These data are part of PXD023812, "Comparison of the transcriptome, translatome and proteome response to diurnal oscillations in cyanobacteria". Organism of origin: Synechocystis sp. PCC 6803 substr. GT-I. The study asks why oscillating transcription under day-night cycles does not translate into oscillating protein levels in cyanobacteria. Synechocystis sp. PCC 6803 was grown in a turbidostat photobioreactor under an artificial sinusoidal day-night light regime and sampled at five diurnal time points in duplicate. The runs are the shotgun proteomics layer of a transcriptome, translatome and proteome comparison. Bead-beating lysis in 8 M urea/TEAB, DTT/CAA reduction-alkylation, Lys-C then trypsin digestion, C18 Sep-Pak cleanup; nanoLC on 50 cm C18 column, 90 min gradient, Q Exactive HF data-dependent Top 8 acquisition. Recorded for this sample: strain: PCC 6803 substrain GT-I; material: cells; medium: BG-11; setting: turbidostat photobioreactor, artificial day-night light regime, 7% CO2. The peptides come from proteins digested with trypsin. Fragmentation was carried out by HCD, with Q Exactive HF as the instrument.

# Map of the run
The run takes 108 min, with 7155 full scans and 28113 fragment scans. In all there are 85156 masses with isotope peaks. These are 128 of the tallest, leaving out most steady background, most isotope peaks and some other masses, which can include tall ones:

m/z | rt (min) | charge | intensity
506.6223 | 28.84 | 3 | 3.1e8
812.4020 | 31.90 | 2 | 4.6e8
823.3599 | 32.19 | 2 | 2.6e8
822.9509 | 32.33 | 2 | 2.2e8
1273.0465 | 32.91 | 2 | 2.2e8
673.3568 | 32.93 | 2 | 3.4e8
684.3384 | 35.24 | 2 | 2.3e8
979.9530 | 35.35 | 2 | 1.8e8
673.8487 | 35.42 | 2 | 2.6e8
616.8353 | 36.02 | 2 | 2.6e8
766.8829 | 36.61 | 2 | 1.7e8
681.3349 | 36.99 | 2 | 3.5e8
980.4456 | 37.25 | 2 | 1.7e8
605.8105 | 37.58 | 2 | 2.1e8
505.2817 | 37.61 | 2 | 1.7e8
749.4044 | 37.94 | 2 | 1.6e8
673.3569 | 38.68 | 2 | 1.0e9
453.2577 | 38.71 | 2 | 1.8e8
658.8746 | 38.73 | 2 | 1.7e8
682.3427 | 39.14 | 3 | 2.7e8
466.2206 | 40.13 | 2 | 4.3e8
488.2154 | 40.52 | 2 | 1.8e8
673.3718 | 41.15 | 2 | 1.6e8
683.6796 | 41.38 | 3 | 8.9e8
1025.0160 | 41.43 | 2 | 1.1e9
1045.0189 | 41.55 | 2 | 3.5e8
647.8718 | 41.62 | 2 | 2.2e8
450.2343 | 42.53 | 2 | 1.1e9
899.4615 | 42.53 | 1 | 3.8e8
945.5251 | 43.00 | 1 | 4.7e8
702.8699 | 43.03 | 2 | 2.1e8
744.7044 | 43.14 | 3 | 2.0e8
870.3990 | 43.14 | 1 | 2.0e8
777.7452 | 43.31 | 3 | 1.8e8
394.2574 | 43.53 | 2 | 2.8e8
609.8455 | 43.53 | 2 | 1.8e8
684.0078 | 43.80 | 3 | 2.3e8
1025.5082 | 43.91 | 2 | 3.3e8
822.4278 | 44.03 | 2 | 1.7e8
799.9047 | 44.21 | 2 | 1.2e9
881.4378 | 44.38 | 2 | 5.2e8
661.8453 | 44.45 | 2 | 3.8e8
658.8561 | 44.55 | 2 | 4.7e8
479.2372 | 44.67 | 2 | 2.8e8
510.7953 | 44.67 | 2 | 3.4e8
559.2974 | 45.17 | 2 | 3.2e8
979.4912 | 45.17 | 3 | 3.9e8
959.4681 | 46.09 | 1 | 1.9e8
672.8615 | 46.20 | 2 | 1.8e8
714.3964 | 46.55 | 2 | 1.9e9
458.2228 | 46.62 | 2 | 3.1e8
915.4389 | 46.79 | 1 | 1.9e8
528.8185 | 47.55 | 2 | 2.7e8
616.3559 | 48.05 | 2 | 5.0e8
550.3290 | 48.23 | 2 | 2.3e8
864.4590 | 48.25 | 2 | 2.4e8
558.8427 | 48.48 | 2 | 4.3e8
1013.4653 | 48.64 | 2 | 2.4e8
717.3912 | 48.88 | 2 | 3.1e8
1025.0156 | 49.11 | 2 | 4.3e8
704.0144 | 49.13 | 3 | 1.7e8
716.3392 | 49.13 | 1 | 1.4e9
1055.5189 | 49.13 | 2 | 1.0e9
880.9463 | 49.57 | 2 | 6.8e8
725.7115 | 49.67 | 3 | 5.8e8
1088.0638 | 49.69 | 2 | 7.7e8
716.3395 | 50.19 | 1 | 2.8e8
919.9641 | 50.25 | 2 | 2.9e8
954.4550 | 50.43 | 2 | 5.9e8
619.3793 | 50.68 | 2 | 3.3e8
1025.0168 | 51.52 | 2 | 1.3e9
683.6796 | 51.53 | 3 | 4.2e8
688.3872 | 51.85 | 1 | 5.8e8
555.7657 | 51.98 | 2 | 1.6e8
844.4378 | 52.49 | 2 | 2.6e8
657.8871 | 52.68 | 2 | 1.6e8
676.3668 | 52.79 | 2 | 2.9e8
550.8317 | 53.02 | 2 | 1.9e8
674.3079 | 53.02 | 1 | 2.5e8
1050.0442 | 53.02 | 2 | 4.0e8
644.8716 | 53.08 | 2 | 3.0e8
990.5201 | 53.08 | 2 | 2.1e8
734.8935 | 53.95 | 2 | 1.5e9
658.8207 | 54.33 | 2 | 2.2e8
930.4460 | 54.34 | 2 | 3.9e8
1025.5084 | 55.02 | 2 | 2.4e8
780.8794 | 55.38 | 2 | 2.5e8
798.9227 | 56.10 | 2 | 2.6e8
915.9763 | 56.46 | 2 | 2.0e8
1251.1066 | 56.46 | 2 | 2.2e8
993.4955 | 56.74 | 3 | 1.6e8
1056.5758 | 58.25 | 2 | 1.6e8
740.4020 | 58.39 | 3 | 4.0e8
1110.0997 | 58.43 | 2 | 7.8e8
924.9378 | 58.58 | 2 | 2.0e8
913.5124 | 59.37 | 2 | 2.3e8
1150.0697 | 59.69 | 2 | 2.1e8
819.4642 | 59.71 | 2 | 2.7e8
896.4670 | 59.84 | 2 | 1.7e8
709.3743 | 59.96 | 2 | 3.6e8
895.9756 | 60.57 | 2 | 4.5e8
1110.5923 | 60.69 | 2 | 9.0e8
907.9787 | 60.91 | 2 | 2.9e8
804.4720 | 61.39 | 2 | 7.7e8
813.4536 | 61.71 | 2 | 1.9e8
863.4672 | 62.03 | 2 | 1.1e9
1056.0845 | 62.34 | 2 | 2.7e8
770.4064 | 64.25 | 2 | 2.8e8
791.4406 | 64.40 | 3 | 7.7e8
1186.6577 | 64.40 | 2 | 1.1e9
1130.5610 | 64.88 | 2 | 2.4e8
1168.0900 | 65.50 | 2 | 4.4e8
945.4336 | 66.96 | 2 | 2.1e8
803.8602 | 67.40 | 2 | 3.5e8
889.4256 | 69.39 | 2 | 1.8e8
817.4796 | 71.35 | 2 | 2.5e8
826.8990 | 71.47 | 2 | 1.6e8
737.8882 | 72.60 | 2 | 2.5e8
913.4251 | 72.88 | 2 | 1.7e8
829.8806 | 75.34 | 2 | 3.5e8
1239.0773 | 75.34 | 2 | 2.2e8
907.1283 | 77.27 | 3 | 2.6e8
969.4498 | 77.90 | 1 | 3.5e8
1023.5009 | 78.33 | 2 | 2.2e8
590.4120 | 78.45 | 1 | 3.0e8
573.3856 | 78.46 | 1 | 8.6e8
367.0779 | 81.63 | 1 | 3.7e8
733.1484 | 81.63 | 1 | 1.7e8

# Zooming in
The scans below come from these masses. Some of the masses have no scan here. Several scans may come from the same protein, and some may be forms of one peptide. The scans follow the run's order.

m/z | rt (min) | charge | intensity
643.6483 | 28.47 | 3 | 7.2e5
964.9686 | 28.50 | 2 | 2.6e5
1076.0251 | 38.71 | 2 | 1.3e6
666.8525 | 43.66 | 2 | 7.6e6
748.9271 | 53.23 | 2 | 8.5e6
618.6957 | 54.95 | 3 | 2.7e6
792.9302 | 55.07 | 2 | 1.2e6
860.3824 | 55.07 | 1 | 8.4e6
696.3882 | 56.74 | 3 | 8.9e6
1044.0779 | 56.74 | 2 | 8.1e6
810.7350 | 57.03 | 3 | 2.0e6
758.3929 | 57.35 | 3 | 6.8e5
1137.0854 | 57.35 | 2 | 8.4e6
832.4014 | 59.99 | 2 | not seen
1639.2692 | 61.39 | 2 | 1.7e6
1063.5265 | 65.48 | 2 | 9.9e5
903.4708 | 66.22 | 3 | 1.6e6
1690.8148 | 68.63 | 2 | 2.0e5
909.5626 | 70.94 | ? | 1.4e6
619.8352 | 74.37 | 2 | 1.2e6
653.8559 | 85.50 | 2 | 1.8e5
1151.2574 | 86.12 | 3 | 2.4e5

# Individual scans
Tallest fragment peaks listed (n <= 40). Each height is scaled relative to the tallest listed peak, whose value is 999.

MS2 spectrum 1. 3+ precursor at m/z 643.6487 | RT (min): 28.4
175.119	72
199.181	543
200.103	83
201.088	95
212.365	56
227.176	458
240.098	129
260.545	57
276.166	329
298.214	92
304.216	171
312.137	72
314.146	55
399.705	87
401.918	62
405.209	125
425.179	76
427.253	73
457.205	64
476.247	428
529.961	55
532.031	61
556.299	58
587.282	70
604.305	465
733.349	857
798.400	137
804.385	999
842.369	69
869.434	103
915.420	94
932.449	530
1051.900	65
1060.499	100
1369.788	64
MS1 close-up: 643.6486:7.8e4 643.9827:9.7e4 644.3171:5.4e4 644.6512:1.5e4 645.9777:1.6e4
ID: LLAEEGAGGAQQAEQAETR (0.99)
Source protein: Sll0141 protein (sll0141, P74462)
Ions assigned:
175.119 → y1
199.181 → a2
200.103 → internal AQ
201.088 → internal AE
227.176 → b2
276.166 → y2
298.214 → b3
314.146 → internal GGAQ
405.209 → y3
427.253 → b4
457.205 → internal QQAE
476.247 → y4
556.299 → b5
587.282 → y5-NH3
604.305 → y5
733.349 → y6
798.400 → b9
804.385 → y7
869.434 → b10
915.420 → y8-NH3
932.449 → y8
1060.499 → y9

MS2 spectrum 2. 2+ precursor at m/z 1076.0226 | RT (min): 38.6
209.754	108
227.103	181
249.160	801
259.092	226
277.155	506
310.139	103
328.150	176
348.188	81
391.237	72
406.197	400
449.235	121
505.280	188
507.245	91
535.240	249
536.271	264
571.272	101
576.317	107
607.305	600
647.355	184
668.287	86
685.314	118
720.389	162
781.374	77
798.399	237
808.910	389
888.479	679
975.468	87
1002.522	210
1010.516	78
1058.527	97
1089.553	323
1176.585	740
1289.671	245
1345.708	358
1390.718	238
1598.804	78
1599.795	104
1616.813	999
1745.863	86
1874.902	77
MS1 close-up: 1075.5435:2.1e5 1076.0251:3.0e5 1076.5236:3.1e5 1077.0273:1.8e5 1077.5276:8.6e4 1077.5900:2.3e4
ID: YIEEPETLSSNPAIASTSNK (0.99)
Source protein: Slr1339 protein (slr1339, P74075)
Ions assigned:
227.103 → internal EP
249.160 → a2
259.092 → internal EE
277.155 → b2
310.139 → internal PET-H2O
328.150 → internal PET
348.188 → y3
406.197 → b3
449.235 → y4
507.245 → a4
535.240 → b4
536.271 → y5
607.305 → y6
720.389 → y7
808.910 → y16(2+)
888.479 → y9
975.468 → b8
1002.522 → y10
1089.553 → y11
1176.585 → y12
1289.671 → y13
1390.718 → y14
1598.804 → y16-H2O
1599.795 → y16-NH3
1616.813 → y16
1745.863 → y17
1874.902 → y18

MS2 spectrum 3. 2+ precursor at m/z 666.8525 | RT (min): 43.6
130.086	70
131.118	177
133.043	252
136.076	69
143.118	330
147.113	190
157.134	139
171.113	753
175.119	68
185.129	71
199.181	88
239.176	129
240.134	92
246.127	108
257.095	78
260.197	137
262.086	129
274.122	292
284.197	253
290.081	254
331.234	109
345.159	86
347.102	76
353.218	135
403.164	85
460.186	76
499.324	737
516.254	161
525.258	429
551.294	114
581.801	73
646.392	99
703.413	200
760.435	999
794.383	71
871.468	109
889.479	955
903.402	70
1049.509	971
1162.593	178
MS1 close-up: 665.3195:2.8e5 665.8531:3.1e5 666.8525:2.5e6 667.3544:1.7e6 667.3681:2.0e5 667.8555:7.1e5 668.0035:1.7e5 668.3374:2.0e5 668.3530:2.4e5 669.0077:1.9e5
ID: VAIC[+57.0215]EGGFPAALK (0.99)
Source protein: Slr1826 protein (slr1826, P73383)
Ions assigned:
130.086 → y1-NH3
133.043 → immonium C(cam)
143.118 → a2
147.113 → y1
157.134 → internal AI-CO
171.113 → b2
185.129 → internal AI
240.134 → internal PAA
246.127 → internal IC[+57.0215]-CO
260.197 → y2
262.086 → internal C[+57.0215]E-CO
274.122 → internal IC[+57.0215]
284.197 → b3
290.081 → internal C[+57.0215]E
331.234 → y3
345.159 → internal AIC[+57.0215]
347.102 → internal C[+57.0215]EG
353.218 → internal PAAL
403.164 → internal IC[+57.0215]E
460.186 → internal IC[+57.0215]EG
499.324 → y5
516.254 → y10-H2O(2+)
525.258 → y10(2+)
581.801 → y11(2+)
646.392 → y6
703.413 → y7
760.435 → y8
871.468 → y9-H2O
889.479 → y9
1049.509 → y10
1162.593 → y11

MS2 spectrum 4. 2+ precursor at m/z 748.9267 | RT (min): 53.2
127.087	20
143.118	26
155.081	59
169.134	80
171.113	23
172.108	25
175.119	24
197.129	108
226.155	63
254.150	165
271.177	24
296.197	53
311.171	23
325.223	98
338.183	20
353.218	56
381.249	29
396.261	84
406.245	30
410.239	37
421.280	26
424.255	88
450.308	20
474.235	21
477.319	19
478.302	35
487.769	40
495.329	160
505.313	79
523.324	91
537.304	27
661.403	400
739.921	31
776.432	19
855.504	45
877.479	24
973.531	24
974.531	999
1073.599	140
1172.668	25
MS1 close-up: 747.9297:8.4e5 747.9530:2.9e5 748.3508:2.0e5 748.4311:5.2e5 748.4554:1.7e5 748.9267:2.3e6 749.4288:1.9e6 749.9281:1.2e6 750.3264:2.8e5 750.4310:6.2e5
ID: GLGPVVPTDPLIYR (0.99)
Source protein: Cyanate hydratase (cynS, Q55367)
Ions assigned:
127.087 → internal GP-CO
143.118 → a2
155.081 → internal GP
169.134 → internal PV-CO
171.113 → b2
175.119 → y1
197.129 → internal PV
254.150 → internal GPV
296.197 → internal PVV
338.183 → y2
353.218 → internal GPVV
396.261 → a5
406.245 → b5-H2O
424.255 → b5
487.769 → y8(2+)
495.329 → a6
505.313 → b6-H2O
523.324 → b6
537.304 → y9(2+)
661.403 → y5
739.921 → p-H2O(2+)
776.432 → y6
877.479 → y7
974.531 → y8
1073.599 → y9
1172.668 → y10

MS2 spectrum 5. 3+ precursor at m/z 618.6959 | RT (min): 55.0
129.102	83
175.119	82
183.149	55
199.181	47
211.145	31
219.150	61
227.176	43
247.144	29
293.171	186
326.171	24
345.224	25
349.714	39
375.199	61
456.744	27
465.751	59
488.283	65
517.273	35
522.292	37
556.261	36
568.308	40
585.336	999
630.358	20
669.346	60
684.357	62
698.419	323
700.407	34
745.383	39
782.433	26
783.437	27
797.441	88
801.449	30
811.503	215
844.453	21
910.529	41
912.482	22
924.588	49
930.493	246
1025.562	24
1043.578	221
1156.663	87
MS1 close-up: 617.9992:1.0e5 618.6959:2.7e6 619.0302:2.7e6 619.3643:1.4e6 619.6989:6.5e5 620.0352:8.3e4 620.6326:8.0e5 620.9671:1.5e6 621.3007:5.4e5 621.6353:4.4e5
ID: FVKPLDTELILPLAER (0.99)
Source protein: 1-deoxy-D-xylulose-5-phosphate synthase (dxs, P73067)
Ions assigned:
175.119 → y1
183.149 → internal PL-CO
199.181 → internal LI-CO
211.145 → internal PL
219.150 → a2
227.176 → internal LI
247.144 → b2
293.171 → y5(2+)
326.171 → internal PLD
349.714 → y6(2+)
375.199 → y3
456.744 → b8-H2O(2+)
465.751 → b8(2+)
488.283 → y4
522.292 → b9(2+)
556.261 → internal PLDTE
568.308 → y5-NH3
585.336 → y5
669.346 → internal PLDTEL
698.419 → y6
700.407 → b6
783.437 → b7-H2O
801.449 → b7
811.503 → y7
912.482 → b8-H2O
924.588 → y8
930.493 → b8
1025.562 → b9-H2O
1043.578 → b9
1156.663 → b10

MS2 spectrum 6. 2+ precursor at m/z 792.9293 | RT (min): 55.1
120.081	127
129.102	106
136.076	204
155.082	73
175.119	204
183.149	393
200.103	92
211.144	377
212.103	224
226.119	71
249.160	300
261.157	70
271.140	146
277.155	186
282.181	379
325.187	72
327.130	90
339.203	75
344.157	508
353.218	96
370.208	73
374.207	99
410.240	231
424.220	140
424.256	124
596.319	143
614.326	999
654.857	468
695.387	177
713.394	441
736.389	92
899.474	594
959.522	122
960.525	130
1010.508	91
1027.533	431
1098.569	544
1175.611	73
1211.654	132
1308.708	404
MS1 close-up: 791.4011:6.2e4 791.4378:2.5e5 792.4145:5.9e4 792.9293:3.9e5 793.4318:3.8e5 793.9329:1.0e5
ID: IYPLAQWVPVQDR (0.99)
Source protein: Sll0064 protein (sll0064, Q55146)
Ions assigned:
136.076 → immonium Y
175.119 → y1
183.149 → internal PL-CO
200.103 → internal AQ
211.144 → internal PL
249.160 → a2
277.155 → b2
282.181 → internal PLA
325.187 → internal PVQ
374.207 → b3
410.240 → internal PLAQ
424.256 → internal VPVQ
596.319 → y5-H2O
614.326 → y5
654.857 → y11(2+)
695.387 → y6-H2O
713.394 → y6
736.389 → y12(2+)
899.474 → y7
1010.508 → y8-NH3
1027.533 → y8
1098.569 → y9
1211.654 → y10
1308.708 → y11

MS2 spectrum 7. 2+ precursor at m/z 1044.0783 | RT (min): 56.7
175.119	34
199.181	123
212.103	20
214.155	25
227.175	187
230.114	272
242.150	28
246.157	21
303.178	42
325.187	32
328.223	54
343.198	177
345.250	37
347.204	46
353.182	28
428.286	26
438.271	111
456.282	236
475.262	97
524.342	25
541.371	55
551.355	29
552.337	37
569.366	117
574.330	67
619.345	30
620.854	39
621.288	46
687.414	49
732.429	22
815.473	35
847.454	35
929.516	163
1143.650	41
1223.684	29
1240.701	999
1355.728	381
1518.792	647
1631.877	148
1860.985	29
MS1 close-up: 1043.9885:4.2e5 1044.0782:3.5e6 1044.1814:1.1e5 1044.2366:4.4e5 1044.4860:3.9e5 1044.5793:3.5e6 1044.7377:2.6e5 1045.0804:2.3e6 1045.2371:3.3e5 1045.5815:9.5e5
ID: LITQIYDPTINQLVQTAR (0.99)
Source protein: NAD(P)H-quinone oxidoreductase chain 4-1 (ndhD1, P32421)
Ions assigned:
175.119 → y1
199.181 → a2
212.103 → internal TQ-H2O
214.155 → internal QI-CO
227.175 → b2
230.114 → internal TQ
242.150 → internal QI
246.157 → y2
325.187 → internal ITQ-H2O
328.223 → b3
343.198 → internal ITQ
347.204 → y3
428.286 → a4
438.271 → b4-H2O
456.282 → b4
475.262 → y4
541.371 → a5
551.355 → b5-H2O
552.337 → b5-NH3
569.366 → b5
574.330 → y5
620.854 → y11(2+)
687.414 → y6
732.429 → b6
815.473 → y7
847.454 → b7
929.516 → y8
1143.650 → y10
1223.684 → y11-NH3
1240.701 → y11
1355.728 → y12
1518.792 → y13
1631.877 → y14
1860.985 → y16

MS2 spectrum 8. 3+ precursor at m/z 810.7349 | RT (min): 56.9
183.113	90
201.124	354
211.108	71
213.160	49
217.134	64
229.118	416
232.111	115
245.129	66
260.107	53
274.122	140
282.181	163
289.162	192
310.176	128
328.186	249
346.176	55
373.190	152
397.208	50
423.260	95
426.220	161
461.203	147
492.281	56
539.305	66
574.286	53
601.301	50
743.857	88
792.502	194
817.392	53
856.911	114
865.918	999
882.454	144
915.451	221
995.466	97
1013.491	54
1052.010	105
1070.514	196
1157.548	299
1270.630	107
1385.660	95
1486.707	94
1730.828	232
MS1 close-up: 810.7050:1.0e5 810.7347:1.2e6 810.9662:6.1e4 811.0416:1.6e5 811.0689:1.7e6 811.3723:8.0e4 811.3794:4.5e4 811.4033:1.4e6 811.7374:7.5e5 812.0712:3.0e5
ID: EVVLC[+57.0215]VPFTDLSGMSQQLHGGR (0.99)
Source protein: Triosephosphate isomerase (tpiA, Q59994)
Ions assigned:
201.124 → a2
211.108 → b2-H2O
213.160 → internal VL
217.134 → internal PF-CO
229.118 → b2
232.111 → internal C[+57.0215]V-CO
245.129 → internal PF
260.107 → internal C[+57.0215]V
274.122 → internal LC[+57.0215]
289.162 → y3
310.176 → b3-H2O
328.186 → b3
346.176 → internal PFT
373.190 → internal VLC[+57.0215]
423.260 → b4-H2O
426.220 → y4
461.203 → internal PFTD
539.305 → y5
574.286 → internal PFTDL
601.301 → b5
743.857 → y14(2+)
817.392 → y15(2+)
856.911 → y16-H2O(2+)
865.918 → y16(2+)
882.454 → y8
915.451 → y17(2+)
995.466 → y18(2+)
1013.491 → y9
1052.010 → y19(2+)
1070.514 → y10
1157.548 → y11
1270.630 → y12
1385.660 → y13
1486.707 → y14
1730.828 → y16

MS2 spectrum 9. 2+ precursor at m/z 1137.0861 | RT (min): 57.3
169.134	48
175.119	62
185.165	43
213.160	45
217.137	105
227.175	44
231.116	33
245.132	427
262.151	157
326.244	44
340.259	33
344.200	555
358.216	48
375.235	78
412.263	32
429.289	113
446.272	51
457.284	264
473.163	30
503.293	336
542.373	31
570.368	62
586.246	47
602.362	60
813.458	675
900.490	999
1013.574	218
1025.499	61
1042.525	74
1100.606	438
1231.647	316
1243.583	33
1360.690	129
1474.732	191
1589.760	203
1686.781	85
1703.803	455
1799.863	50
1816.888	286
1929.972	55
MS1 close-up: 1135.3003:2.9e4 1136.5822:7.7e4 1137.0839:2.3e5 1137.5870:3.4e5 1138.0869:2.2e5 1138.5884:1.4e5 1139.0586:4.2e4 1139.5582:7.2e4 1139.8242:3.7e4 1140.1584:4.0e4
ID: LMVILNDNEMSISPNVGAISR (0.99)
Source protein: 1-deoxy-D-xylulose-5-phosphate synthase (dxs, P73067)
Ions assigned:
175.119 → y1
185.165 → internal VI-CO
213.160 → internal VI
217.137 → a2
227.175 → internal IL
231.116 → internal MV
245.132 → b2
262.151 → y2
326.244 → internal VIL
344.200 → b3
375.235 → y3
429.289 → a4
446.272 → y4
457.284 → b4
473.163 → internal NDNE
503.293 → y5
542.373 → a5
570.368 → b5
602.362 → y6
813.458 → y8
900.490 → y9
1013.574 → y10
1025.499 → b9-NH3
1042.525 → b9
1100.606 → y11
1231.647 → y12
1360.690 → y13
1474.732 → y14
1589.760 → y15
1686.781 → y16-NH3
1703.803 → y16
1799.863 → y17-NH3
1816.888 → y17
1929.972 → y18

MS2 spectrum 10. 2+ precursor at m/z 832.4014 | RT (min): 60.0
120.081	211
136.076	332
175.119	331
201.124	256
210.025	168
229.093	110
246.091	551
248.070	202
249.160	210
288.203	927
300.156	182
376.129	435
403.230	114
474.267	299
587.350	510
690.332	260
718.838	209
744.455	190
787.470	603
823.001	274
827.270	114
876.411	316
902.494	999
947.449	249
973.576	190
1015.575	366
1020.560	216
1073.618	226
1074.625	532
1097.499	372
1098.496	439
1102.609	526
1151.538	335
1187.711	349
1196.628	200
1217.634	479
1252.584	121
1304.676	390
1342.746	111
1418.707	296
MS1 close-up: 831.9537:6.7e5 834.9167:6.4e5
ID: MNNSDSIDSILADLR (0.99)
Source protein: Slr1339 protein (slr1339, P74075)
Ions assigned:
175.119 → y1
201.124 → internal SI
229.093 → internal NN
246.091 → b2
288.203 → y2
300.156 → internal LAD
403.230 → y3
474.267 → y4
587.350 → y5
787.470 → y7
902.494 → y8
1015.575 → y9
1102.609 → y10
1217.634 → y11
1304.676 → y12
1418.707 → y13

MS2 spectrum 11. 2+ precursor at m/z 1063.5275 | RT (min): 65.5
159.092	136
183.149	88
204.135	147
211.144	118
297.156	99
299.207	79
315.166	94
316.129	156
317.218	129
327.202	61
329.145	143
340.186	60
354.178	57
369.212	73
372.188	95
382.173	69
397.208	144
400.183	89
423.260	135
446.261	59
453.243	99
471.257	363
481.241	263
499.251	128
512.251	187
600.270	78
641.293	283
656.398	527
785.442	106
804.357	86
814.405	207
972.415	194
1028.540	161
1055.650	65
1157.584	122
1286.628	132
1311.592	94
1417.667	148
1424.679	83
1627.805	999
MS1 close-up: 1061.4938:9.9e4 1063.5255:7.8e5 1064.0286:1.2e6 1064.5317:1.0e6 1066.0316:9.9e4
ID: GN[+0.9840]GIGVPLMEEGWEPLEIGK (0.95)
Source protein: 1-deoxy-D-xylulose-5-phosphate synthase (dxs, P73067)
Ions assigned:
159.092 → immonium W
183.149 → internal PL-CO
204.135 → y2
211.144 → internal PL
299.207 → y3-H2O
316.129 → internal WE
317.218 → y3
327.202 → internal GIGV
340.186 → internal EPL
372.188 → a5
382.173 → b5-H2O
400.183 → b5
446.261 → y4
471.257 → a6
481.241 → b6-H2O
499.251 → b6
600.270 → internal PLMEE
656.398 → y6
785.442 → y7
814.405 → y14(2+)
1028.540 → y9
1157.584 → y10
1286.628 → y11
1417.667 → y12
1627.805 → y14

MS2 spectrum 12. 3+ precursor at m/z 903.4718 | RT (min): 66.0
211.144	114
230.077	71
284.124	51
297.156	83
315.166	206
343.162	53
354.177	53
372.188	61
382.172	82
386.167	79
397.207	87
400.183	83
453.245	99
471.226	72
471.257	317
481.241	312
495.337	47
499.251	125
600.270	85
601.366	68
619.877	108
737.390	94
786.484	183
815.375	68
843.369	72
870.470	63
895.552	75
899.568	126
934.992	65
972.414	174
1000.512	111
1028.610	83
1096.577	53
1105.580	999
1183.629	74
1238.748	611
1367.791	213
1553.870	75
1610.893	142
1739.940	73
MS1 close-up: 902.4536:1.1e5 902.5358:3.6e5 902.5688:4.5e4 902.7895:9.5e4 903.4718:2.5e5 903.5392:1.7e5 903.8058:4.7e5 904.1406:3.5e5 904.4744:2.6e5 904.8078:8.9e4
Compared with scan 11, this peptide measures about 582.35 Da heavier. The peaks in common include that scan's b5 and b6. Shifted by that mass: that scan's y2 to 786.484 (y7 here), y3 to 899.568 (y8 here), y4 to 1028.610 (y9 here), y6 to 1238.748 (y11 here), y7 to 1367.791 (y12 here).
ID: GN[+0.9840]GIGVPLMEEGWEPLEIGKAEILR (0.95)
Source protein: 1-deoxy-D-xylulose-5-phosphate synthase (dxs, P73067)
Ions assigned:
211.144 → internal PL
230.077 → b3
315.166 → a4
343.162 → b4
372.188 → a5
382.172 → b5-H2O
400.183 → b5
471.226 → internal PLME
471.257 → a6
481.241 → b6-H2O
499.251 → b6
600.270 → internal PLMEE
601.366 → y5
619.877 → y11(2+)
786.484 → y7
870.470 → y15(2+)
899.568 → y8
934.992 → y16(2+)
1000.512 → y17(2+)
1028.610 → y9
1096.577 → y19-H2O(2+)
1105.580 → y19(2+)
1183.629 → y21(2+)
1238.748 → y11
1367.791 → y12
1553.870 → y13
1610.893 → y14
1739.940 → y15

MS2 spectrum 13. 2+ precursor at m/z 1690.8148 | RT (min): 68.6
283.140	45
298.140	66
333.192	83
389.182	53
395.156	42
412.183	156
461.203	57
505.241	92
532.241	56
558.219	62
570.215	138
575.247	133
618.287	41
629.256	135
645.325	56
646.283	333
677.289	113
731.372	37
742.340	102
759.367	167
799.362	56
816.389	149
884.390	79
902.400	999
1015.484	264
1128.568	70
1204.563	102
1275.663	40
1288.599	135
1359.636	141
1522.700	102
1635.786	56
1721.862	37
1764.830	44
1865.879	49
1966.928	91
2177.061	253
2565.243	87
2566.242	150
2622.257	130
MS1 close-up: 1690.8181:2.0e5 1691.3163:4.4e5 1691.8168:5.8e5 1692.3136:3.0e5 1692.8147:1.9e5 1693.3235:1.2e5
ID: NPAEYALGPYQPITTELYAC[+57.0215]ILPQGDGDWK (0.99)
Source protein: Sll0064 protein (sll0064, Q55146)
Ions assigned:
283.140 → b3
298.140 → internal PAE
333.192 → y2
389.182 → internal PYQ
395.156 → b4-NH3
412.183 → b4
461.203 → internal PAEY
505.241 → y4
532.241 → internal PAEYA
558.219 → b5-NH3
570.215 → internal PQGDGD
575.247 → b5
618.287 → a6
629.256 → b6-NH3
645.325 → internal PAEYAL
646.283 → b6
677.289 → y6
731.372 → a7
742.340 → b7-NH3
759.367 → b7
799.362 → b8-NH3
816.389 → b8
884.390 → y8-H2O
902.400 → y8
1015.484 → y9
1128.568 → y10
1204.563 → b11
1288.599 → y11
1359.636 → y12
1522.700 → y13
1635.786 → y14
1764.830 → y15
1865.879 → y16
1966.928 → y17
2177.061 → y19
2565.243 → y22
2566.242 → y22+i
2622.257 → y23

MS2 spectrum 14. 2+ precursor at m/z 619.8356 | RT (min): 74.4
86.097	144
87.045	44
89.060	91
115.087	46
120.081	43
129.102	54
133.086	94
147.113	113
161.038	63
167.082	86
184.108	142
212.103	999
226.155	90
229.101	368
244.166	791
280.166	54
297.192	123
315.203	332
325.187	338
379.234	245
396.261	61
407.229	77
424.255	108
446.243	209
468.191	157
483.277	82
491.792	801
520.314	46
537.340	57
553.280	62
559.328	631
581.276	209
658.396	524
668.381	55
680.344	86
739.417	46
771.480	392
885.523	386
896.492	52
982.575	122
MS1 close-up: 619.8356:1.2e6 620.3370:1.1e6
ID: C[+39.9949]IPNLVLMAPK (0.75)
Source protein: 1-deoxy-D-xylulose-5-phosphate synthase (dxs, P73067), if the peptide is right
Ions assigned:
86.097 → immonium L/I
129.102 → y1-H2O
147.113 → y1
184.108 → internal PN-CO
212.103 → internal PN
226.155 → y2-H2O
229.101 → a2
244.166 → y2
280.166 → y5(2+)
297.192 → y3-H2O
315.203 → y3
325.187 → internal IPN
424.255 → internal PNLV
446.243 → y4
468.191 → b4
483.277 → y9-NH3(2+)
491.792 → y9(2+)
537.340 → internal PNLVL
553.280 → a5
559.328 → y5
581.276 → b5
658.396 → y6
668.381 → internal PNLVLM
680.344 → b6
771.480 → y7
885.523 → y8
982.575 → y9

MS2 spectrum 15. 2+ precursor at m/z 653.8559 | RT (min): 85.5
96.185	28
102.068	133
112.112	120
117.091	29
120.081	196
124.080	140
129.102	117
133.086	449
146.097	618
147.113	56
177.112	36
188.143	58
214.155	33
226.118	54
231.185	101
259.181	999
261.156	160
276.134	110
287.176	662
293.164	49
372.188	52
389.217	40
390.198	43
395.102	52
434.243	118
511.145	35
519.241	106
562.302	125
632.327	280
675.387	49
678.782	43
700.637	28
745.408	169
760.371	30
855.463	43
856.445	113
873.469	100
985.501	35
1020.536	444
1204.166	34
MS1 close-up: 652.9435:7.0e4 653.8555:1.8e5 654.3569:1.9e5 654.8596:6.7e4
ID: [+26.0157]-IFFQILEENK (0.85)
Source protein: Slr0238 protein (slr0238, P72692)
Ions assigned:
112.112 → a1
120.081 → immonium F
129.102 → y1-H2O
147.113 → y1
259.181 → a2
261.156 → y2
276.134 → internal FQ
287.176 → b2
372.188 → y3-H2O
389.217 → internal FQI
390.198 → y3
434.243 → b3
519.241 → y4
562.302 → b4
632.327 → y5
675.387 → b5
745.408 → y6
855.463 → y7-H2O
856.445 → y7-NH3
873.469 → y7
1020.536 → y8

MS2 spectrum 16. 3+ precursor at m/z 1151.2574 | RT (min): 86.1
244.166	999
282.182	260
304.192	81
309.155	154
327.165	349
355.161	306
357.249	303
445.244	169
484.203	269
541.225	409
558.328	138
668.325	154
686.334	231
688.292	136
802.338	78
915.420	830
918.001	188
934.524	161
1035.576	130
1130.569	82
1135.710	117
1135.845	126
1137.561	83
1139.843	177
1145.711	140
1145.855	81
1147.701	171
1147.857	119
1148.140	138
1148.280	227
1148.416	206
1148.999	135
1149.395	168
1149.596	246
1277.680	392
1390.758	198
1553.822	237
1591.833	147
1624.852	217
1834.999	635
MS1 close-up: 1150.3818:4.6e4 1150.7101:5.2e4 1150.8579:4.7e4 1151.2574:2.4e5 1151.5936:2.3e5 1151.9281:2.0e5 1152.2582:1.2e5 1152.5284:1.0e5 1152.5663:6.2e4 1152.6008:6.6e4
ID: QGSVEGFNIN[+0.9840]GTLEGIPIAYIQNTTTFDIIPK (0.75); or Q[+0.9840]GSVEGFNINGTLEGIPIAYIQNTTTFDIIPK (0.05); or QGSVEGFN[+0.9840]INGTLEGIPIAYIQNTTTFDIIPK (0.05)
Source protein: Sll0064 protein (sll0064, Q55146)
Ions assigned for the leading candidate:
244.166 → y2
282.182 → internal PIA
355.161 → b4-NH3
357.249 → y3
445.244 → internal PIAY
484.203 → b5-NH3
541.225 → b6-NH3
558.328 → internal PIAYI
688.292 → b7-NH3
802.338 → b8-NH3
915.420 → b9-NH3
918.001 → y16(2+)
934.524 → y8
1035.576 → y9
1277.680 → y11
1390.758 → y12
1553.822 → y13
1624.852 → y14
1834.999 → y16

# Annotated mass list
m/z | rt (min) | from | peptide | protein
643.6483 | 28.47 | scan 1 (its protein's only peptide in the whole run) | LLAEEGAGGAQQAEQAETR | Sll0141 protein (P74462) (rests on one peptide)
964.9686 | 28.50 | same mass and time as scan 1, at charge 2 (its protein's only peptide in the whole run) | LLAEEGAGGAQQAEQAETR | Sll0141 protein (P74462) (rests on one peptide)
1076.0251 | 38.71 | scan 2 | YIEEPETLSSNPAIASTSNK | Slr1339 protein (P74075)
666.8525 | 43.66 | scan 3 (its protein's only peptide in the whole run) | VAIC[+57.0215]EGGFPAALK | Slr1826 protein (P73383) (rests on one peptide)
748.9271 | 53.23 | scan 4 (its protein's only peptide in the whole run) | GLGPVVPTDPLIYR | cynS (rests on one peptide)
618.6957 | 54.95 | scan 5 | FVKPLDTELILPLAER | dxs
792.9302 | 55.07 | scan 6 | IYPLAQWVPVQDR | Sll0064 protein (Q55146)
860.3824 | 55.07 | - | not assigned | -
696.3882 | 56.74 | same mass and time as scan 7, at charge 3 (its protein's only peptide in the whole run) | LITQIYDPTINQLVQTAR | ndhD1 (rests on one peptide)
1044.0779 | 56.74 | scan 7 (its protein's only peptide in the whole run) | LITQIYDPTINQLVQTAR | ndhD1 (rests on one peptide)
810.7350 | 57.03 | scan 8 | EVVLC[+57.0215]VPFTDLSGMSQQLHGGR | tpiA
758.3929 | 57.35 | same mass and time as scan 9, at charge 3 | LMVILNDNEMSISPNVGAISR | dxs
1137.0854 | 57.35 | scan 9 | LMVILNDNEMSISPNVGAISR | dxs
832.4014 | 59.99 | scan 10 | MNNSDSIDSILADLR | Slr1339 protein (P74075)
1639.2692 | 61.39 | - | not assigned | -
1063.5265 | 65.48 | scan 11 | GN[+0.9840]GIGVPLMEEGWEPLEIGK | dxs
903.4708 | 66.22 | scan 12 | GN[+0.9840]GIGVPLMEEGWEPLEIGKAEILR | dxs
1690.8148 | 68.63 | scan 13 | NPAEYALGPYQPITTELYAC[+57.0215]ILPQGDGDWK | Sll0064 protein (Q55146)
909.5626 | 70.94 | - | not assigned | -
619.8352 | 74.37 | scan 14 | C[+39.9949]IPNLVLMAPK (uncertain) | dxs, if the peptide is right
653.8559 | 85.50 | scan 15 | [+26.0157]-IFFQILEENK | Slr0238 protein (P72692)
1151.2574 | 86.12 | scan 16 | QGSVEGFNIN[+0.9840]GTLEGIPIAYIQNTTTFDIIPK (uncertain) | Sll0064 protein (Q55146)

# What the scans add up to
- Scans 2 and 10: 2 peptides of Slr1339 protein (slr1339, P74075). These scans cover residues 12-26 and 29-48 of its 152 residues.
- Scans 5, 9, 11 and 12: 4 peptides of 1-deoxy-D-xylulose-5-phosphate synthase (dxs, P73067). These scans cover residues 167-187, 479-503 and 541-556 of its 640 residues. Scan 14 may belong here too.
- Scans 6, 13 and 16: 3 peptides of Sll0064 protein (sll0064, Q55146). These scans cover residues 137-181 and 213-242 of its 275 residues.